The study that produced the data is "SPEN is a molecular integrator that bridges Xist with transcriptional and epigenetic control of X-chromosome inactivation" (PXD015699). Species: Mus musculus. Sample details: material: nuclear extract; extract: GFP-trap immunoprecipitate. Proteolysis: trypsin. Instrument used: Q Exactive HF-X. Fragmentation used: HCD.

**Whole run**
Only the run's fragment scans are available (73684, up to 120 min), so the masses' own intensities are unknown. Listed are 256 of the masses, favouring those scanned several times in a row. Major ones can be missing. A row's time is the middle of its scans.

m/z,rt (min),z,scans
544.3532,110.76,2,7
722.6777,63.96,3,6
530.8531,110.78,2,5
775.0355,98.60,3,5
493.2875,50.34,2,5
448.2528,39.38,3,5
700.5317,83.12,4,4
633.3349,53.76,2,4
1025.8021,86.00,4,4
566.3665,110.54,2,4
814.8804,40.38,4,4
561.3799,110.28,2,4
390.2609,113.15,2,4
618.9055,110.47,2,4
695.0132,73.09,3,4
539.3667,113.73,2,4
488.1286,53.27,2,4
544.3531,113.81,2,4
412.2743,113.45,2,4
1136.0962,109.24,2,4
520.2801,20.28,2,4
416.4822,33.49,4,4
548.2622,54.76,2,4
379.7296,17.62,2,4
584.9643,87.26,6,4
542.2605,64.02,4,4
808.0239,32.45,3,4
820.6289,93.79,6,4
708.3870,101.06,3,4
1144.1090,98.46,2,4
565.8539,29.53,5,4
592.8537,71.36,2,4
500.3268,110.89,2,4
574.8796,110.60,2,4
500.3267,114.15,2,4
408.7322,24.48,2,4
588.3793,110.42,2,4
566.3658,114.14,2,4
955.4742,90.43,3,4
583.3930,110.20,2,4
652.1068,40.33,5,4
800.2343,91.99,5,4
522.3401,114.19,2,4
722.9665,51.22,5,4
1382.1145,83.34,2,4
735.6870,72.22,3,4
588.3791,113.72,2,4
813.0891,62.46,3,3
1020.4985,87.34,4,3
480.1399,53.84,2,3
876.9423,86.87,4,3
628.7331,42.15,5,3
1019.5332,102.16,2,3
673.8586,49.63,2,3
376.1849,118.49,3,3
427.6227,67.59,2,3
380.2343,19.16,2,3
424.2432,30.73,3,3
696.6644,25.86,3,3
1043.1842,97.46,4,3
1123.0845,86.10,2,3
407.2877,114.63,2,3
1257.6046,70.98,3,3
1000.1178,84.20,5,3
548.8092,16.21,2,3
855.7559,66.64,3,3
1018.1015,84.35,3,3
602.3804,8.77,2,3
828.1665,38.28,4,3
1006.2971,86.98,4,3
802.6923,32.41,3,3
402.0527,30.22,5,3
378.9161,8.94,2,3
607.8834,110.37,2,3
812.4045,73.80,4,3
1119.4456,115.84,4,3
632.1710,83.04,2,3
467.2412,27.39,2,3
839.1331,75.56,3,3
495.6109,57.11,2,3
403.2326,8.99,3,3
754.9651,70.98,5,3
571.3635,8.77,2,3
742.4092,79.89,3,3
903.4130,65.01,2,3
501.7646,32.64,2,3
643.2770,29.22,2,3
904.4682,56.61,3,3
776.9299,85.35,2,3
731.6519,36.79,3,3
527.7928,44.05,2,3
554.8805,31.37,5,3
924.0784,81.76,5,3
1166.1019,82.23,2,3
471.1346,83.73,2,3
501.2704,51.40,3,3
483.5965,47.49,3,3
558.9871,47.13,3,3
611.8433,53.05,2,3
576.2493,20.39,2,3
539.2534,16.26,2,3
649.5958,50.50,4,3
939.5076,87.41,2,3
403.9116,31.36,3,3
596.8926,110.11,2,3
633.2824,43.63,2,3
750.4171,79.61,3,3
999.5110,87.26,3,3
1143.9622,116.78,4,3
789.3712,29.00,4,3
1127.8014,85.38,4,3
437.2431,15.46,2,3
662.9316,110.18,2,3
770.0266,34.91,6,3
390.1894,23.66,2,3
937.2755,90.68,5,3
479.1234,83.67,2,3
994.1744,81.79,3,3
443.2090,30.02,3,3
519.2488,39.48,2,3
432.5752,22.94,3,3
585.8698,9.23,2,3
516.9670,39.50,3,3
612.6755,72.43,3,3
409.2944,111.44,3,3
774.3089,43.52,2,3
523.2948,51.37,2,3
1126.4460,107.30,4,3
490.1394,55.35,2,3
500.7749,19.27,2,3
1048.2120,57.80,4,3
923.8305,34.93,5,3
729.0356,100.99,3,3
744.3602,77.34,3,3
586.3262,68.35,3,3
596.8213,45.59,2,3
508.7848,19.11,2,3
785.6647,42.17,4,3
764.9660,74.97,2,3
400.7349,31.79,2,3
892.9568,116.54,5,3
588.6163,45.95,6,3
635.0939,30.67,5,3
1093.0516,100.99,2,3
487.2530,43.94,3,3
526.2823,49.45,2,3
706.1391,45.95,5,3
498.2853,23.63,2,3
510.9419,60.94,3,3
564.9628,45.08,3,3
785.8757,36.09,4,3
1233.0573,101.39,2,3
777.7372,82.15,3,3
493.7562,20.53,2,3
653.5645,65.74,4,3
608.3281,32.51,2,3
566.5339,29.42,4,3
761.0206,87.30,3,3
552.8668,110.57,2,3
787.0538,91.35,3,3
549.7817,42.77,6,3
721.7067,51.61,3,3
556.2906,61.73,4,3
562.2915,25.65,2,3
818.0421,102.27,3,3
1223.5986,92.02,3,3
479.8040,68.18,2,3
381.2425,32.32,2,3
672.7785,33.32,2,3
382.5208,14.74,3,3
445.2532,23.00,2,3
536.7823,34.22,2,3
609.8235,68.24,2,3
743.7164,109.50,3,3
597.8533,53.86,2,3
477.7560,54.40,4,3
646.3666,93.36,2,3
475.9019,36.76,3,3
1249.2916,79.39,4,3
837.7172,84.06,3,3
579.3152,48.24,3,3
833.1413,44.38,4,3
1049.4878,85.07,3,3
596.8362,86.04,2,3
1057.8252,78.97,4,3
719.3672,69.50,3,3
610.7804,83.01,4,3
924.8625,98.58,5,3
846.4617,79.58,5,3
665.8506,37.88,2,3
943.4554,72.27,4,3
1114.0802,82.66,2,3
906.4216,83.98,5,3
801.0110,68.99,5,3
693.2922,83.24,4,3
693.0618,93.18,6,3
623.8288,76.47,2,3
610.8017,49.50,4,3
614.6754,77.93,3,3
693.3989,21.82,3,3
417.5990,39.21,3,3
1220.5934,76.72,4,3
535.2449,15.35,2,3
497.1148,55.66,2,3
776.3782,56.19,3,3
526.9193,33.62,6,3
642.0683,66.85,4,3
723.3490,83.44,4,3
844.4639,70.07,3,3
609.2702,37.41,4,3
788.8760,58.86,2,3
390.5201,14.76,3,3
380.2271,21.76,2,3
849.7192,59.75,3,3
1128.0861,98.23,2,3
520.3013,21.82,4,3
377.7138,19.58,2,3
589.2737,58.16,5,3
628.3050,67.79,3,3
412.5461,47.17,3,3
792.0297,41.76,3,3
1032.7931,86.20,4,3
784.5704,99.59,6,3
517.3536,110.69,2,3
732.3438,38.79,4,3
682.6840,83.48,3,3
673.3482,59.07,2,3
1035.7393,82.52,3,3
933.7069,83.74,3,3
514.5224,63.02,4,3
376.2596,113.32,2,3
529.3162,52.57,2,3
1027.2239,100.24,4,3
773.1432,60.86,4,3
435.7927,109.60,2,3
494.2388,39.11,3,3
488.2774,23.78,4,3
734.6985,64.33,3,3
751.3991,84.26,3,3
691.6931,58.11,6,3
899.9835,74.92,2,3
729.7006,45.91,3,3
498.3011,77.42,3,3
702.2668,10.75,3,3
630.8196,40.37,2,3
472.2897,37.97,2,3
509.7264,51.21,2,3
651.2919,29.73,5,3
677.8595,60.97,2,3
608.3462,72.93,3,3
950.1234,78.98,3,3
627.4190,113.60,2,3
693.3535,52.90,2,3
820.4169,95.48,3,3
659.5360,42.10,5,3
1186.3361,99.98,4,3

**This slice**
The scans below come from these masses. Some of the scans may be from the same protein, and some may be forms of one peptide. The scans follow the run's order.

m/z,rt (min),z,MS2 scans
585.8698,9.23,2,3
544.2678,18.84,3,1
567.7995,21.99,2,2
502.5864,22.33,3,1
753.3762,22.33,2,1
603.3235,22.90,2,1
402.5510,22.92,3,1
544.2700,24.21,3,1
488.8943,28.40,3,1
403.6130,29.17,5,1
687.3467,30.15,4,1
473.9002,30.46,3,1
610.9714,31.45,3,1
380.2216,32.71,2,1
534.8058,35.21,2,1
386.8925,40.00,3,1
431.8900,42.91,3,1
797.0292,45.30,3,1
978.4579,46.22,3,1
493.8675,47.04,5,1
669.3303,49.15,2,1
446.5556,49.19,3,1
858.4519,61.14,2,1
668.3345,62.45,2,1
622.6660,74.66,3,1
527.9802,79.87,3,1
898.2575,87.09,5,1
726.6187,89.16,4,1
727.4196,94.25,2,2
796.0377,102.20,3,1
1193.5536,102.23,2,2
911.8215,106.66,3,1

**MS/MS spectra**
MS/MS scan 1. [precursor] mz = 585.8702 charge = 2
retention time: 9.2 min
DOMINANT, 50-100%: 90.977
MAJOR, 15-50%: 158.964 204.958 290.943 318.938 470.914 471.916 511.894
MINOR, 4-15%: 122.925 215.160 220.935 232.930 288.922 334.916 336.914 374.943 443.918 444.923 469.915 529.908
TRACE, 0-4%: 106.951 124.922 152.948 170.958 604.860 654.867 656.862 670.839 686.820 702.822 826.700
Matched peaks: nothing assigned
Call: unidentified

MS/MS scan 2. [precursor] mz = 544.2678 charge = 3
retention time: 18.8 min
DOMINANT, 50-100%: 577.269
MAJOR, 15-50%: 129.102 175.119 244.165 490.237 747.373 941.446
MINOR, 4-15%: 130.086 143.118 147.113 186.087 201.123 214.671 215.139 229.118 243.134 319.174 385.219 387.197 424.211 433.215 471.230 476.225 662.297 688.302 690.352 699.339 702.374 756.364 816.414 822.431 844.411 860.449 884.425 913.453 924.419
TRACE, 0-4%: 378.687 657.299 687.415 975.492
Matched peaks: {"y1": 175.119, "y3": 319.174, "y4": 433.215, "y5": 490.237, "y6": 577.269, "y7": 690.352, "y8": 747.373, "b2": 229.118, "b3": 385.219, "b6": 699.339, "b7": 756.364, "b7 2+": 378.687, "b8": 884.425, "b9": 941.446, "b9 2+": 471.230, "b9-NH3": 924.419, "a2": 201.123, "a9": 913.453, "int GQ": 186.087}
Call: VEREGQGQGLSGNSGR
Probability correct: 0.99

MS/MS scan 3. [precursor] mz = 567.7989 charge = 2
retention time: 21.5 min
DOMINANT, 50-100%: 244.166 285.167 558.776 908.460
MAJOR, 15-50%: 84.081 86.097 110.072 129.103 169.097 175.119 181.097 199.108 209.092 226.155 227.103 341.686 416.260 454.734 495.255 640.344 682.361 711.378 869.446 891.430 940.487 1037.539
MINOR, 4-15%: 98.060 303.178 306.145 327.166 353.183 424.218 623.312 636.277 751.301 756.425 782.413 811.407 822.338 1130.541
Matched peaks: {"y2": 244.166, "y7": 640.344, "y8": 711.378, "y9": 782.413, "y10": 869.446, "y11": 940.487, "y12": 1037.539, "b4": 353.183, "b5": 424.218, "b6": 495.255, "b8": 623.312, "b11": 891.430, "y1-H2O": 129.103, "y2-H2O": 226.155, "int PASA": 327.166, "K-NH3 immonium": 84.081}
Call: PPASAAAGPGNPK
Probability correct: 0.99

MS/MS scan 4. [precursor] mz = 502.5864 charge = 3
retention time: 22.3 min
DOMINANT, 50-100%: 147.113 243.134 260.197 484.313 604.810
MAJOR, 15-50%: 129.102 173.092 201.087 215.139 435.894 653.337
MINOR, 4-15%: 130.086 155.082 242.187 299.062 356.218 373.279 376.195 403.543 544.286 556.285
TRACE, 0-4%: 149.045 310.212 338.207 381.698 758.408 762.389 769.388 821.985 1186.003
Matched peaks: {"y4": 376.195, "y6": 544.286, "y9": 769.388, "y12 2+": 556.285, "y13 2+": 604.810, "y13 3+": 403.543, "y14 2+": 653.337, "y14 3+": 435.894, "b2": 201.087, "a2": 173.092}
Call: AEPPGREAPGPAGSGR
Probability correct: 0.90

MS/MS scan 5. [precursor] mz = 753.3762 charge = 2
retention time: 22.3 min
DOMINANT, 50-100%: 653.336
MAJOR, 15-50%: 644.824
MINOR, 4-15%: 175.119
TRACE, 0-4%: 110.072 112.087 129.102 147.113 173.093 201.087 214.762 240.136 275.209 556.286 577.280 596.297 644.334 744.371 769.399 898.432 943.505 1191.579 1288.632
The same neutral mass as scan 4, in a different charge state and at about the same time. Shared peaks include scan 4's b2, y9, y12 2+ and y14 2+.
Matched peaks: {"y1": 175.119, "y9": 769.399, "y10": 898.432, "y12 2+": 556.286, "y14 2+": 653.336, "b2": 201.087, "y13-NH3": 1191.579, "y13-NH3 2+": 596.297, "y14-NH3": 1288.632, "y14-H2O 2+": 644.334, "y14-NH3 2+": 644.824, "a2": 173.093, "p-H2O 2+": 744.371, "R-NH3 immonium": 112.087}
Call: AEPPGREAPGPAGSGR
Probability correct: 0.90

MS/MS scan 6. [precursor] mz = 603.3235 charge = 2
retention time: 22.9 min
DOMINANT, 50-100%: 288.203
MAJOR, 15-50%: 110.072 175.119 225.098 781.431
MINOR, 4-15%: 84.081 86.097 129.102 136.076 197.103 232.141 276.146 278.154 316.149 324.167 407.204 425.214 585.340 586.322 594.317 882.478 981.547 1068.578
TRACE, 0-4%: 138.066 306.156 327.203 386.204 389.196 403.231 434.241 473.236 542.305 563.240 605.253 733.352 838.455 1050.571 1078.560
Matched peaks: {"y1": 175.119, "y5": 542.305, "y8": 781.431, "y9": 882.478, "y10": 981.547, "y11": 1068.578, "b2": 225.098, "b3": 324.167, "b4": 425.214, "y11-H2O": 1050.571, "b3-H2O": 306.156, "b4-H2O": 407.204, "a2": 197.103, "p-H2O 2+": 594.317, "H immonium": 110.072}
Call: HSVTPAAPQAAR
Probability correct: 0.99

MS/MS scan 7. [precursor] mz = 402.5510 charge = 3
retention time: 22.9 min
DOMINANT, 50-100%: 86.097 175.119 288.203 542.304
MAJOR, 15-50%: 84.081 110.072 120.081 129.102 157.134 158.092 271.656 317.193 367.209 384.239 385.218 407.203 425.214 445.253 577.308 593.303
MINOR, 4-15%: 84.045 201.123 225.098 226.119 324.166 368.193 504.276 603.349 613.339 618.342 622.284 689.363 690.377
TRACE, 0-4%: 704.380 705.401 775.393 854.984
Same neutral mass as scan 6, in a different charge state and at about the same time. Shared peaks include that scan's b2, b3, b4, y1 and y5.
Matched peaks: {"y1": 175.119, "y3": 317.193, "y4": 445.253, "y5": 542.304, "y5 2+": 271.656, "y6": 613.339, "b2": 225.098, "b3": 324.166, "b4": 425.214, "b6": 593.303, "y1-NH3": 158.092, "b4-H2O": 407.203, "int VT": 201.123, "int PQ": 226.119, "int AAPQ": 368.193, "Q-NH3 immonium": 84.045, "H immonium": 110.072}
Call: HSVTPAAPQAAR
Probability correct: 0.99

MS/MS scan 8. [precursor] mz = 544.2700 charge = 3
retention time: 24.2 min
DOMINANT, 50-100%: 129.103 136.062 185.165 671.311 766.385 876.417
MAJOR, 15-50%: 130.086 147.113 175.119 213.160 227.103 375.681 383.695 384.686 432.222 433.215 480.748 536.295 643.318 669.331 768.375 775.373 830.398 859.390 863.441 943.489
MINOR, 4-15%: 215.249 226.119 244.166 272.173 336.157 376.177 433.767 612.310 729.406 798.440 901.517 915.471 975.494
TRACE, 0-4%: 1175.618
Matched peaks: {"y5": 612.310, "y6": 669.331, "y7": 766.385, "y7 2+": 383.695, "y8": 863.441, "y8 2+": 432.222, "y9 2+": 480.748, "b5": 671.311, "b5 2+": 336.157, "b6 2+": 384.686, "b7 2+": 433.215, "b6-H2O 2+": 375.681, "a5": 643.318, "int PQ": 226.119, "int EP": 227.103, "int PGPQR": 536.295}
Call: QRQEEPPPGPQRPD
Probability correct: 0.90

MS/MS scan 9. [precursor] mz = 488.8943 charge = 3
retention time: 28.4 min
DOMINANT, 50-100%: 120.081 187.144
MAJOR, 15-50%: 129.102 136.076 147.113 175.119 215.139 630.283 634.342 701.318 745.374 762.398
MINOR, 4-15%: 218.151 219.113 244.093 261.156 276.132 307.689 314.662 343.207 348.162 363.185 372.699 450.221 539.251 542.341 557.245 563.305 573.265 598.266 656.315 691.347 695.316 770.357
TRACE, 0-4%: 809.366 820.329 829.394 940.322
Matched peaks: {"y1": 147.113, "y2": 218.151, "y5": 598.266, "y6": 695.316, "y6 2+": 348.162, "y7": 809.366, "b2": 219.113, "b5": 557.245, "b6": 656.315, "b7": 770.357, "y1-H2O": 129.102, "F immonium": 120.081, "Y immonium": 136.076}
Call: FANHSVNPNCYAK
Probability correct: 0.99
Looks chimeric with: TLQALSSEK (2+, m/z 488.77): b2 215.139, y3 363.185, y4 450.221, y5 563.305, y6 634.342, y7 762.398

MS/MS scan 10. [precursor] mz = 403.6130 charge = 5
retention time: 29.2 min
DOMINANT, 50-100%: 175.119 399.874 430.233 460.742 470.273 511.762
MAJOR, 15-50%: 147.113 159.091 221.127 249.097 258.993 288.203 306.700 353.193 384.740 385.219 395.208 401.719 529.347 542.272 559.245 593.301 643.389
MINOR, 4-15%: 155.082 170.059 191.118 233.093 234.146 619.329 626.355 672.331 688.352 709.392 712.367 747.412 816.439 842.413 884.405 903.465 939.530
Matched peaks: {"y1": 175.119, "y6 2+": 353.193, "y7 2+": 401.719, "y8 2+": 430.233, "y9 2+": 511.762, "y14 2+": 712.367, "y6-NH3": 688.352, "b8-H2O": 816.439}
Call: HRPLSVGSSAYGPGYRPGR
Probability correct: 0.90

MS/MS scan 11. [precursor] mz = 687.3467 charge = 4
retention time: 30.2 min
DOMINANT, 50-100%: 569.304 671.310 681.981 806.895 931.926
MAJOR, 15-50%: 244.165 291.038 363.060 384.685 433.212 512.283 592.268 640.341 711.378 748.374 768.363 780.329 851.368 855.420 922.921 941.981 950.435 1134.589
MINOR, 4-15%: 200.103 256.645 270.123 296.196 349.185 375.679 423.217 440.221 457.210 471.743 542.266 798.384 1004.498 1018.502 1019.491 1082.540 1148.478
Against scan 8, this peptide measures about 1115.57 Da heavier. Recurring here: that scan's b5, b6 2+ and b7 2+.
Matched peaks: {"y2": 244.165, "y5": 512.283, "y5 2+": 256.645, "y6": 569.304, "y7": 640.341, "y8": 711.378, "y13": 1134.589, "b4": 542.266, "b5": 671.310, "b6": 768.363, "b6 2+": 384.685, "b7 2+": 433.212, "b9": 1019.491, "b14 2+": 806.895, "b15 2+": 855.420, "b19 2+": 1018.502, "b6-H2O 2+": 375.679, "b14-NH3 2+": 798.384, "int AAG": 200.103, "int PPPG": 349.185}
Call: QRQEEPPPGPQRPDPPASAAAGPGNPK
Probability correct: 0.90

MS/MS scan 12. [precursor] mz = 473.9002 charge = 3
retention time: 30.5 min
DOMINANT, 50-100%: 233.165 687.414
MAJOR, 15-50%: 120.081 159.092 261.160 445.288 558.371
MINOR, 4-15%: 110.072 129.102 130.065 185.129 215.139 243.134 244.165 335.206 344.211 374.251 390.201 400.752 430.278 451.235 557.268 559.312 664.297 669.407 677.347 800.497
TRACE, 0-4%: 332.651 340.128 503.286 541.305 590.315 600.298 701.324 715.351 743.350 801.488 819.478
Matched peaks: {"y3": 390.201, "y4": 503.286, "y5": 590.315, "y6": 677.347, "b5": 557.268, "b6": 743.350, "y1-H2O": 129.102, "a6": 715.351, "W immonium": 159.092}
Call: ERPSSWSSLDQK
Probability correct: 0.90

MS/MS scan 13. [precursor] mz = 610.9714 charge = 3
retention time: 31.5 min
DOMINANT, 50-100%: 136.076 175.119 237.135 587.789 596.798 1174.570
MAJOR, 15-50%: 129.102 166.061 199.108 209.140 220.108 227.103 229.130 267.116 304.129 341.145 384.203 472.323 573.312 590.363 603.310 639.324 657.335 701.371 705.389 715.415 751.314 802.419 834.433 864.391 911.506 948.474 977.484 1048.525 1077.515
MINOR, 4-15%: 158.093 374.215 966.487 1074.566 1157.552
Matched peaks: {"y1": 175.119, "y5": 590.363, "y6": 705.389, "y7": 834.433, "y8": 948.474, "y9": 1077.515, "y10": 1174.570, "y10 2+": 587.789, "b2": 237.135, "b3": 384.203, "b6": 657.335, "y1-NH3": 158.093, "y10-NH3": 1157.552, "b6-H2O": 639.324, "a2": 209.140, "int PE-CO": 199.108, "int PE": 227.103, "int PEN": 341.145}
Call: VHFSSVPENEDSSLKR
Probability correct: 0.99
Looks chimeric with: AGYSQGATQYTQAQQAR (3+, m/z 610.29): y3 374.215, y5 573.312, y6 701.371, y7 802.419, b9 864.391

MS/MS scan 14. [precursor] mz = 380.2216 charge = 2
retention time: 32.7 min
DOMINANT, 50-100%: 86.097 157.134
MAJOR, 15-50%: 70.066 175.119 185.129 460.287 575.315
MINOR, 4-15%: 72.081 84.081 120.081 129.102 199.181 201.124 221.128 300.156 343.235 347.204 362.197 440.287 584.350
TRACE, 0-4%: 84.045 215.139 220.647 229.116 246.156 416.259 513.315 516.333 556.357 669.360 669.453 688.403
Matched peaks: {"y1": 175.119, "y2": 246.156, "y3": 347.204, "y4": 460.287, "y5": 575.315, "y6": 688.403, "b2": 185.129, "b3": 300.156, "a2": 157.134, "int LD-CO": 201.124, "int IT": 215.139, "int LD": 229.116, "L/I immonium": 86.097}
Call: ALDITAR
Probability correct: 0.99

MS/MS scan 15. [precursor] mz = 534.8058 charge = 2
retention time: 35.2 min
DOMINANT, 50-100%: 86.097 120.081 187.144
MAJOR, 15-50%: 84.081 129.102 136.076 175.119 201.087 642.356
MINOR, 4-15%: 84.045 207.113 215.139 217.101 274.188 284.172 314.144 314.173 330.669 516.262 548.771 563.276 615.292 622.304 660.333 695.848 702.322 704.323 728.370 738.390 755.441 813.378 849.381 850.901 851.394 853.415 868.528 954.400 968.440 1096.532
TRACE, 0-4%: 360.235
Matched peaks: {"y2": 284.172, "y6": 642.356, "y7": 755.441, "y8": 868.528, "b2": 201.087, "b3": 314.173, "y1-H2O": 129.102, "E-H2O immonium": 84.045, "K-NH3 immonium": 84.081, "L/I immonium": 86.097}
Call: AELIGSLTHK
Probability correct: 0.90

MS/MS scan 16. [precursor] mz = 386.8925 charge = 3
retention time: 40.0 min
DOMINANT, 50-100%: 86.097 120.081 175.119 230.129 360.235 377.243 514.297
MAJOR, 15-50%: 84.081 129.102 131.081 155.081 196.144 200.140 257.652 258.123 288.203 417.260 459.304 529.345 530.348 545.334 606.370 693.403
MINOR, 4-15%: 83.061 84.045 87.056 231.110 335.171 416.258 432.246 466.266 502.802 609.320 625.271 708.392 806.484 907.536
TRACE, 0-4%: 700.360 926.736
Matched peaks: {"y1": 175.119, "y3": 360.235, "y4": 459.304, "y5": 606.370, "y6": 693.403, "y7": 806.484, "y8": 907.536, "y9 2+": 502.802, "b2": 155.081, "b5": 466.266, "b7": 700.360, "b4-H2O": 335.171, "K-NH3 immonium": 84.081, "L/I immonium": 86.097, "F immonium": 120.081}
Call: PGPTLSFVGKR
Probability correct: 0.99

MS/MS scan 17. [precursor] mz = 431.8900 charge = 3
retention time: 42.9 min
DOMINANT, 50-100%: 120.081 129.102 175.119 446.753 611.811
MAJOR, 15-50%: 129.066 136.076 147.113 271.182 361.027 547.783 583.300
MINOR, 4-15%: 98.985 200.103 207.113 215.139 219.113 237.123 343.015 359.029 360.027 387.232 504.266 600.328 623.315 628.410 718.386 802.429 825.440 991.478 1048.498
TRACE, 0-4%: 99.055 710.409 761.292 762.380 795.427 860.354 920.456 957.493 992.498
Matched peaks: {"y1": 175.119, "y5": 623.315, "y7 2+": 446.753, "y8 2+": 504.266, "y9 2+": 547.783, "y10 2+": 583.300, "y11 2+": 611.811, "b2": 129.066, "b3": 200.103, "Y immonium": 136.076}
Call: AGASDIRGYLDR
Probability correct: 0.99

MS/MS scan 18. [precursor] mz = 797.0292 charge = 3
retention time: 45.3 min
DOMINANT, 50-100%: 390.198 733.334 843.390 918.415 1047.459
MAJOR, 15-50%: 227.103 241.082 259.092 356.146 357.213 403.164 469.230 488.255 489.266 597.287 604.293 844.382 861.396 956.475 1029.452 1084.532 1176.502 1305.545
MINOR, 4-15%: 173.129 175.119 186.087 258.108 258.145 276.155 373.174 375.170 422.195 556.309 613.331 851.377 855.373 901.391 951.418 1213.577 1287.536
Matched peaks: {"y2": 276.155, "y3": 390.198, "y4": 489.266, "y5": 604.293, "y6": 733.334, "y7": 861.396, "y8": 918.415, "y9": 1047.459, "y10": 1176.502, "y11": 1305.545, "y16 2+": 951.418, "b3": 357.213, "b4": 488.255, "b7": 843.390, "b7 2+": 422.195, "b8": 956.475, "b9": 1084.532, "b10": 1213.577, "y2-H2O": 258.145, "y3-NH3": 373.174, "y8-NH3": 901.391, "y9-H2O": 1029.452, "y11-H2O": 1287.536, "int GQ": 186.087, "int PE": 227.103, "int EE-H2O": 241.082, "int QE": 258.108, "int EE": 259.092, "int PEE": 356.146, "int KDM": 375.170, "int PEEL": 469.230, "int PEELQ": 597.287}
Call: IKDMPEELQEEEGQEDVNEK
Probability correct: 0.99

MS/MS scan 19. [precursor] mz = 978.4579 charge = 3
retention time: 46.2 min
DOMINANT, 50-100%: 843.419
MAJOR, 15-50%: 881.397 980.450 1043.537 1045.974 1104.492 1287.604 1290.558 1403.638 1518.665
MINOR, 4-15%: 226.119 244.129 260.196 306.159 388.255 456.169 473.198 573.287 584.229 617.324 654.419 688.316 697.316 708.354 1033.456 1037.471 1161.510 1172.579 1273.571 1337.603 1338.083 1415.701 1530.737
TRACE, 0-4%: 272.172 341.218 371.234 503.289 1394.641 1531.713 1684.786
Matched peaks: {"y2": 260.196, "y3": 388.255, "y5": 617.324, "y7": 843.419, "y9": 1043.537, "y10": 1172.579, "y11": 1287.604, "y12": 1415.701, "y12 2+": 708.354, "y13": 1530.737, "b10": 1033.456, "b11": 1104.492, "b12": 1161.510, "b13": 1290.558, "b14": 1403.638, "b15": 1518.665, "b17 2+": 881.397, "b20 2+": 1045.974, "b24 2+": 1273.571, "b20-NH3 2+": 1037.471, "int DK": 244.129, "int PEND": 456.169, "int PENDQ": 584.229, "int PENDQI": 697.316}
Call: GSSNTSDRDLAGELDKDETVPENDQIK
Probability correct: 0.99

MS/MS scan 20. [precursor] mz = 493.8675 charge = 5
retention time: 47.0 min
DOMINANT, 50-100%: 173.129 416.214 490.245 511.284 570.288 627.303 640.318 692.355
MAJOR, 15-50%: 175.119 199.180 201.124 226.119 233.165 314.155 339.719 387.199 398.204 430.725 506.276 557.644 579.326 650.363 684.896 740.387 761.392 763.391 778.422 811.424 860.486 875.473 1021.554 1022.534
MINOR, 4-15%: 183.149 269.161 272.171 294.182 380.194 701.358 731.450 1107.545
Matched peaks: {"y1": 175.119, "y2": 272.171, "y4": 490.245, "y5": 627.303, "y5 2+": 314.155, "y6": 740.387, "y7": 811.424, "y9": 1021.554, "y9 2+": 511.284, "y15 3+": 557.644, "b4": 416.214, "b6": 570.288, "b8 2+": 398.204, "b3-H2O": 269.161, "int PGPQ": 380.194, "int PRPLD": 579.326}
Call: KSAEPGPQAPRPLDPLALHSMPR
Probability correct: 0.90
Looks chimeric with: AGPAWMVTR (2+, m/z 494.76): b3 226.119, y4 506.276, y5 692.355, y6 763.391

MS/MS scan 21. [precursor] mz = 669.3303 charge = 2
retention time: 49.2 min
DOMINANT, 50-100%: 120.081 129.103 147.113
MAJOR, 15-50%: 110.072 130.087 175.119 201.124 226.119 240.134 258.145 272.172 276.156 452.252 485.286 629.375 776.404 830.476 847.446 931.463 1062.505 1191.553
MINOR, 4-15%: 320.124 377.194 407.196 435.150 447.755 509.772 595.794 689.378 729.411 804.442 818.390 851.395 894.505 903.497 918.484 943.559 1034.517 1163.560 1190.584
Matched peaks: {"y1": 147.113, "y2": 276.156, "y3": 407.196, "y6": 804.442, "y8 2+": 509.772, "y10": 1190.584, "y10 2+": 595.794, "b3": 320.124, "b4": 435.150, "b8": 931.463, "b9": 1062.505, "b10": 1191.553, "y1-H2O": 129.103, "y1-NH3": 130.087, "y2-H2O": 258.145, "a10": 1163.560, "F immonium": 120.081}
Call: FGDDVRQLMEK
Probability correct: 0.99

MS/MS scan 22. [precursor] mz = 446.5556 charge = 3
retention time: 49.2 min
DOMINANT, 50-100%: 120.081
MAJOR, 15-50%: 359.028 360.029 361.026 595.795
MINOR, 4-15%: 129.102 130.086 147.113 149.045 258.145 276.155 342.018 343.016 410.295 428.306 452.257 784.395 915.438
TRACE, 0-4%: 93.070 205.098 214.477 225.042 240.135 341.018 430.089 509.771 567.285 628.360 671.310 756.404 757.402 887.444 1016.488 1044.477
The same neutral mass as scan 21, in a different charge state and at about the same time. The peaks in common include scan 21's y1, y2, y8 2+ and y10 2+.
Matched peaks: {"y1": 147.113, "y2": 276.155, "y7 2+": 452.257, "y8 2+": 509.771, "y9 2+": 567.285, "y10 2+": 595.795, "b2": 205.098, "y1-H2O": 129.102, "y1-NH3": 130.086, "y2-H2O": 258.145, "F immonium": 120.081}
Call: FGDDVRQLMEK
Probability correct: 0.99

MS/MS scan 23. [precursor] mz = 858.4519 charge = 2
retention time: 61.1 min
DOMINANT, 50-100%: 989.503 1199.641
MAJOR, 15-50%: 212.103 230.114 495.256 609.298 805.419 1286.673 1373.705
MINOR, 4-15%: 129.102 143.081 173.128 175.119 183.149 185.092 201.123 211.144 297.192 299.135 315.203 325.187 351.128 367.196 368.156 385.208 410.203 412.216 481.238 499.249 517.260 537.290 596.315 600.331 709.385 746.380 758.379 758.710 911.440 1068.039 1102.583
Matched peaks: {"y1": 175.119, "y5": 609.298, "y7": 805.419, "y9": 989.503, "y9 2+": 495.256, "y10": 1102.583, "y11": 1199.641, "y12": 1286.673, "y13": 1373.705, "b2": 143.081, "b3": 230.114, "b6": 517.260, "b3-H2O": 212.103, "b4-H2O": 325.187, "b5-H2O": 412.216, "b6-H2O": 499.249, "b8-H2O": 709.385, "int SL-CO": 173.128, "int PL-CO": 183.149, "int SP": 185.092, "int SL": 201.123, "int PL": 211.144, "int LSSP": 385.208}
Call: AASLSSPLPSPVPSSYR
Probability correct: 0.99

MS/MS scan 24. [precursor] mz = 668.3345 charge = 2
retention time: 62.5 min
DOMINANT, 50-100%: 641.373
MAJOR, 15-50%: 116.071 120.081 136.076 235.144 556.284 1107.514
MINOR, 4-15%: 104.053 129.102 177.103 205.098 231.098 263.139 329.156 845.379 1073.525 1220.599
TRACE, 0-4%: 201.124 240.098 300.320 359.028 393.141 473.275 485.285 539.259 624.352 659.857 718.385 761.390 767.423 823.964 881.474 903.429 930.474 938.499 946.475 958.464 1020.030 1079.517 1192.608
Matched peaks: {"y1": 116.071, "y7": 903.429, "y9": 1073.525, "b2": 263.139, "b6": 718.385, "b9": 1107.514, "b10": 1220.599, "a2": 235.144, "a9": 1079.517, "a10": 1192.608, "M immonium": 104.053, "Y immonium": 136.076}
Call: YVGIEREMEIP
Probability correct: 0.99

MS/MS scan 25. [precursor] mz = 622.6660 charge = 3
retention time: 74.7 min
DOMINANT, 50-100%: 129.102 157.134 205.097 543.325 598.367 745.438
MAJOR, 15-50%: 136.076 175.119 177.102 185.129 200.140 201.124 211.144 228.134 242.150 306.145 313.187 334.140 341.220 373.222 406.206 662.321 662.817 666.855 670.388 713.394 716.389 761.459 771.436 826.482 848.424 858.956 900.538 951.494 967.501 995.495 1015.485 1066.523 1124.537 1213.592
Matched peaks: {"y6": 761.459, "y8": 951.494, "y9": 1066.523, "y10": 1213.592, "b2": 185.129, "b3": 313.187, "y1-H2O": 129.102, "y11-H2O 2+": 662.321, "y11-NH3 2+": 662.817, "a2": 157.134, "int QLV": 341.220}
Call: ALQLVQFDCSPELFKK
Probability correct: 0.90
Looks chimeric with: LRVDYSGGFEPFNVLR (3+, m/z 623.66): y1 175.119, y6 745.438, b8 848.424, b9 995.495, b10 1124.537

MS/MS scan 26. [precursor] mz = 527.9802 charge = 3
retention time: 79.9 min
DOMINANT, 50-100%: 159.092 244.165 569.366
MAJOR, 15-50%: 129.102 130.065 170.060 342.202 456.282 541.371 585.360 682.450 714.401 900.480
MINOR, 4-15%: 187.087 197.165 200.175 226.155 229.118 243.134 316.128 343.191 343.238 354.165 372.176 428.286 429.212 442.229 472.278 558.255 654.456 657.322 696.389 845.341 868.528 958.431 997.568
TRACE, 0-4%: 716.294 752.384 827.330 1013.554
Matched peaks: {"y2": 244.165, "y3": 343.238, "y4": 472.278, "y5": 585.360, "y6": 714.401, "y7": 900.480, "y8": 1013.554, "b4": 456.282, "b5": 569.366, "b6": 682.450, "b7": 868.528, "b8": 997.568, "y1-H2O": 129.102, "y2-H2O": 226.155, "y6-H2O": 696.389, "y7-NH3 2+": 442.229, "a2": 200.175, "a4": 428.286, "a5": 541.371, "a6": 654.456, "int DL": 229.118, "int EI": 243.134, "int WE": 316.128, "int DLI": 342.202, "int EIE-H2O": 354.165, "int EIE": 372.176, "int IWE": 429.212, "int WEIE": 558.255, "W immonium": 159.092}
Call: KVDLIIWEIEVPK
Probability correct: 0.99

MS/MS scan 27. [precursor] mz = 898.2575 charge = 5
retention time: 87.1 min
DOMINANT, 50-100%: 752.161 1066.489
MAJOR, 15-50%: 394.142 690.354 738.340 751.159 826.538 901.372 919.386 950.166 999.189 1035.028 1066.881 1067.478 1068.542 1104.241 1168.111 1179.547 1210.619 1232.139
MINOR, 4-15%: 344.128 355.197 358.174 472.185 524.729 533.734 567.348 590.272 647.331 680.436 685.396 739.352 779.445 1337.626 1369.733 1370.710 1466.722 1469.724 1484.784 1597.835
Matched peaks: nothing assigned
Call: unidentified

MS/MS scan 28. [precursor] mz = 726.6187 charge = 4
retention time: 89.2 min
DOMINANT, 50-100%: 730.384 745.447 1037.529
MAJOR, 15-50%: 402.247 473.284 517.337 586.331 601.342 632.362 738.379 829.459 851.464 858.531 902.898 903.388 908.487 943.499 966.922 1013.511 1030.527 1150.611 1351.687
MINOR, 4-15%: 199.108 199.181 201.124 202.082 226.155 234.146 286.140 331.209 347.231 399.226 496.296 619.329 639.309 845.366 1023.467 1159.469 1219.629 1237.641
Matched peaks: {"y2": 234.146, "y3": 347.231, "y5": 517.337, "y6": 632.362, "y7": 745.447, "y8": 858.531, "b2": 226.155, "b10": 1159.469, "b16 2+": 902.898, "b17 2+": 966.922, "b18 2+": 1023.467, "int IDG": 286.140, "int IIDG": 399.226}
Call: KPTWM[Oxidation]CPVCD[Dehydrated]KPAAYDQLIIDGLLSK
Probability correct: 0.20
Also possible: KPT[Dehydrated]WM[Oxidation]CPVCDKPAAYDQLIIDGLLSK (0.15); something unlisted (0.65)

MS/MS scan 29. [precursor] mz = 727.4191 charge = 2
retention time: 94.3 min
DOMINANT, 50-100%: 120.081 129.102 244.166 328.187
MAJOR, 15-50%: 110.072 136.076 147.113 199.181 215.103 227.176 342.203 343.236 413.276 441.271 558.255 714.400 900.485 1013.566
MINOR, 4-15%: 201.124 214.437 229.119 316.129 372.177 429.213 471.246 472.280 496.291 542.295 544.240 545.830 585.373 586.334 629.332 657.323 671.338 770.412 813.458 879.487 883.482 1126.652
Against scan 26, this peptide measures about 128.10 Da lighter. Recurring here: scan 26's y2, y3, y4, y6, y7 and y8. Shifted by that mass: that scan's b4 to 328.187 (b3 here), b5 to 441.271 (b4 here).
Matched peaks: {"y1": 147.113, "y2": 244.166, "y3": 343.236, "y4": 472.280, "y6": 714.400, "y7": 900.485, "y8": 1013.566, "y9": 1126.652, "b2": 215.103, "b3": 328.187, "b4": 441.271, "y1-H2O": 129.102, "a4": 413.276, "int DLI": 342.203, "int EIE": 372.177, "int IWE": 429.213, "int EIEV": 471.246, "int IIWE": 542.295, "int WEIE": 558.255}
Call: VDLIIWEIEVPK
Probability correct: 0.99

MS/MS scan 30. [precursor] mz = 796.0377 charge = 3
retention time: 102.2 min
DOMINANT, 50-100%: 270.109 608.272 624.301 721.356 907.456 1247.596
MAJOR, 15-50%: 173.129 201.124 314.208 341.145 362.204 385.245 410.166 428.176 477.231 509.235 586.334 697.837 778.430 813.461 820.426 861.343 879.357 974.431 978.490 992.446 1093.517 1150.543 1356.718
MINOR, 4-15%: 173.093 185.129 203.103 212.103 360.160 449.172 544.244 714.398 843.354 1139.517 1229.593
Matched peaks: {"y4": 362.204, "y5": 477.231, "y6": 608.272, "y7": 721.356, "y8": 820.426, "y9": 907.456, "y10": 978.490, "y11": 1093.517, "y12": 1150.543, "y13": 1247.596, "y13 2+": 624.301, "y14 2+": 697.837, "b2": 203.103, "b4": 449.172, "b8": 879.357, "b9": 992.446, "b10": 1139.517, "y2-NH3": 201.124, "y4-NH3 2+": 173.093, "y13-H2O": 1229.593, "b5-H2O": 544.244, "b8-H2O": 861.343, "b9-H2O": 974.431, "int PGD": 270.109, "int PGDA": 341.145, "int MDL": 360.160, "int PGDAS": 428.176}
Call: TTMDLMEGLFPGDASVLMDSGAK
Probability correct: 0.99

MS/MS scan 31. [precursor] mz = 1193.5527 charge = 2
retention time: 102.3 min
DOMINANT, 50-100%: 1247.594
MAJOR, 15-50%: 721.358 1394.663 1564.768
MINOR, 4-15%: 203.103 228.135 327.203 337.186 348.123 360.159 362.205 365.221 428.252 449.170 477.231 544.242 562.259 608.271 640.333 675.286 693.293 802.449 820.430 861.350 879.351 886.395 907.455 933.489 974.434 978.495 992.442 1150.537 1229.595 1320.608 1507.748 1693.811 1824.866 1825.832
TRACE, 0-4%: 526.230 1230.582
Same neutral mass as scan 30, at another charge and at about the same time. The peaks in common include that scan's y5, y6, y7, y8, y9, y10, y12 and y13.
Matched peaks: {"y4": 362.205, "y5": 477.231, "y6": 608.271, "y7": 721.358, "y8": 820.430, "y9": 907.455, "y10": 978.495, "y12": 1150.537, "y13": 1247.594, "y14": 1394.663, "y15": 1507.748, "y16": 1564.768, "y17": 1693.811, "y18": 1824.866, "b2": 203.103, "b4": 449.170, "b5": 562.259, "b6": 693.293, "b8": 879.351, "b9": 992.442, "y13-H2O": 1229.595, "b5-H2O": 544.242, "b6-H2O": 675.286, "b8-H2O": 861.350, "b9-H2O": 974.434, "int TMD": 348.123, "int MDL": 360.159}
Call: TTMDLMEGLFPGDASVLMDSGAK
Probability correct: 0.99

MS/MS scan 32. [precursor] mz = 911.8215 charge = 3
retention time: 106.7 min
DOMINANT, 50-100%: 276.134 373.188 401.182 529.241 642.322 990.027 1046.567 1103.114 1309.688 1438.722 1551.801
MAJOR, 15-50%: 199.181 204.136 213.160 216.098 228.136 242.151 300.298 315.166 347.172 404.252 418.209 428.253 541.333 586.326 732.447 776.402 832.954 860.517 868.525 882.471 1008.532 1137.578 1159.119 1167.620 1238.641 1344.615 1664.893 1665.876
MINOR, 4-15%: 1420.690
Matched peaks: {"y2": 204.136, "y4": 404.252, "y7": 732.447, "y9": 1008.532, "y10": 1137.578, "y11": 1238.641, "y12": 1309.688, "y13": 1438.722, "y14": 1551.801, "y14 2+": 776.402, "y15": 1664.893, "y15 2+": 832.954, "y16 2+": 882.471, "y18 2+": 990.027, "y19 2+": 1046.567, "y20 2+": 1103.114, "b4": 401.182, "b5": 529.241, "b6": 642.322, "y13-H2O": 1420.690, "a4": 373.188, "int VI": 213.160, "int SQ": 216.098, "int QV": 228.136, "int QL": 242.151, "int FQ": 276.134, "int SQV": 315.166, "int AFQ": 347.172, "int AAFQ": 418.209, "int ISQV": 428.253}
Call: [Gln->pyro-Glu]-QAAFQLISQVILEATEEFRATTVGK
Probability correct: 0.99

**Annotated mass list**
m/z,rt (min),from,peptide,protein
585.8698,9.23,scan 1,no label,-
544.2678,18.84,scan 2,VEREGQGQGLSGNSGR,Shroom3
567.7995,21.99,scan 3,PPASAAAGPGNPK,Trir
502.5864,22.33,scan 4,AEPPGREAPGPAGSGR,Trir
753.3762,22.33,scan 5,AEPPGREAPGPAGSGR,Trir
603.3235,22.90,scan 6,HSVTPAAPQAAR,Shroom3
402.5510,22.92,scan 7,HSVTPAAPQAAR,Shroom3
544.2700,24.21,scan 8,QRQEEPPPGPQRPD,Trir
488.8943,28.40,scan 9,FANHSVNPNCYAK,Ezh2 (or a close relative)
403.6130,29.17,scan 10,HRPLSVGSSAYGPGYRPGR,Shroom3
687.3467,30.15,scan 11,QRQEEPPPGPQRPDPPASAAAGPGNPK,Trir
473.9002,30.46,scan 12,ERPSSWSSLDQK,Shroom3
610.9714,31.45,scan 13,VHFSSVPENEDSSLKR,Shroom3
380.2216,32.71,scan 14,ALDITAR,Shroom3
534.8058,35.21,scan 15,AELIGSLTHK,Shroom3
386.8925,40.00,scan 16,PGPTLSFVGKR,Trir
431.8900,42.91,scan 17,AGASDIRGYLDR,Shroom3
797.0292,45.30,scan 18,IKDMPEELQEEEGQEDVNEK,Shroom3
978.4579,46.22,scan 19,GSSNTSDRDLAGELDKDETVPENDQIK,Akap1
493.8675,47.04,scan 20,KSAEPGPQAPRPLDPLALHSMPR,Pias4
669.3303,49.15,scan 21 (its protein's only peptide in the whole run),FGDDVRQLMEK,Bex2 (rests on one peptide)
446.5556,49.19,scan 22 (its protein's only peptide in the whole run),FGDDVRQLMEK,Bex2 (rests on one peptide)
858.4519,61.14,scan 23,AASLSSPLPSPVPSSYR,a variant or close relative of Shroom3
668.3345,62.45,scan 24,YVGIEREMEIP,Ezh2
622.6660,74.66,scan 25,ALQLVQFDCSPELFKK,Pias4
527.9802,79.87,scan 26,KVDLIIWEIEVPK,Akap1
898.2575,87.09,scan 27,no label,-
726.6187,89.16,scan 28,KPTWM[Oxidation]CPVCD[Dehydrated]KPAAYDQLIIDGLLSK (only a guess),"Pias4, if the peptide is right"
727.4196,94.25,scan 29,VDLIIWEIEVPK,Akap1
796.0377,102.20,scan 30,TTMDLMEGLFPGDASVLMDSGAK,Shroom3
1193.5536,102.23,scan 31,TTMDLMEGLFPGDASVLMDSGAK,Shroom3
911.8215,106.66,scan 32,[Gln->pyro-Glu]-QAAFQLISQVILEATEEFRATTVGK,Akap1

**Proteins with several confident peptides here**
- Scans 2, 6, 7, 10, 12, 13, 14, 15, 17, 18, 23, 30 and 31: 11 peptides of Protein Shroom3 (Shroom3, Q9QXN0) or of its close relatives.
- Scans 3, 4, 5, 8, 11 and 16: 5 peptides of Telomerase RNA component interacting RNase (Trir, Q9D735). These scans cover residues 8-23, 75-101 and 106-116 of its 173 residues.
- Scans 9 and 24: 2 peptides of Histone-lysine N-methyltransferase EZH2 (Ezh2, Q61188). These scans cover residues 686-698 and 736-746 of its 746 residues. 1 of the peptides could also come from a close relative.
- Scans 19, 26, 29 and 32: 4 peptides of A-kinase anchor protein 1, mitochondrial (Akap1, O08715). These scans cover residues 281-332 and 558-570 of its 857 residues.
- Scans 20 and 25: 2 peptides of E3 SUMO-protein ligase PIAS4 (Pias4, Q9JM05). These scans cover residues 42-57 and 69-91 of its 507 residues. Scan 28 may belong here too.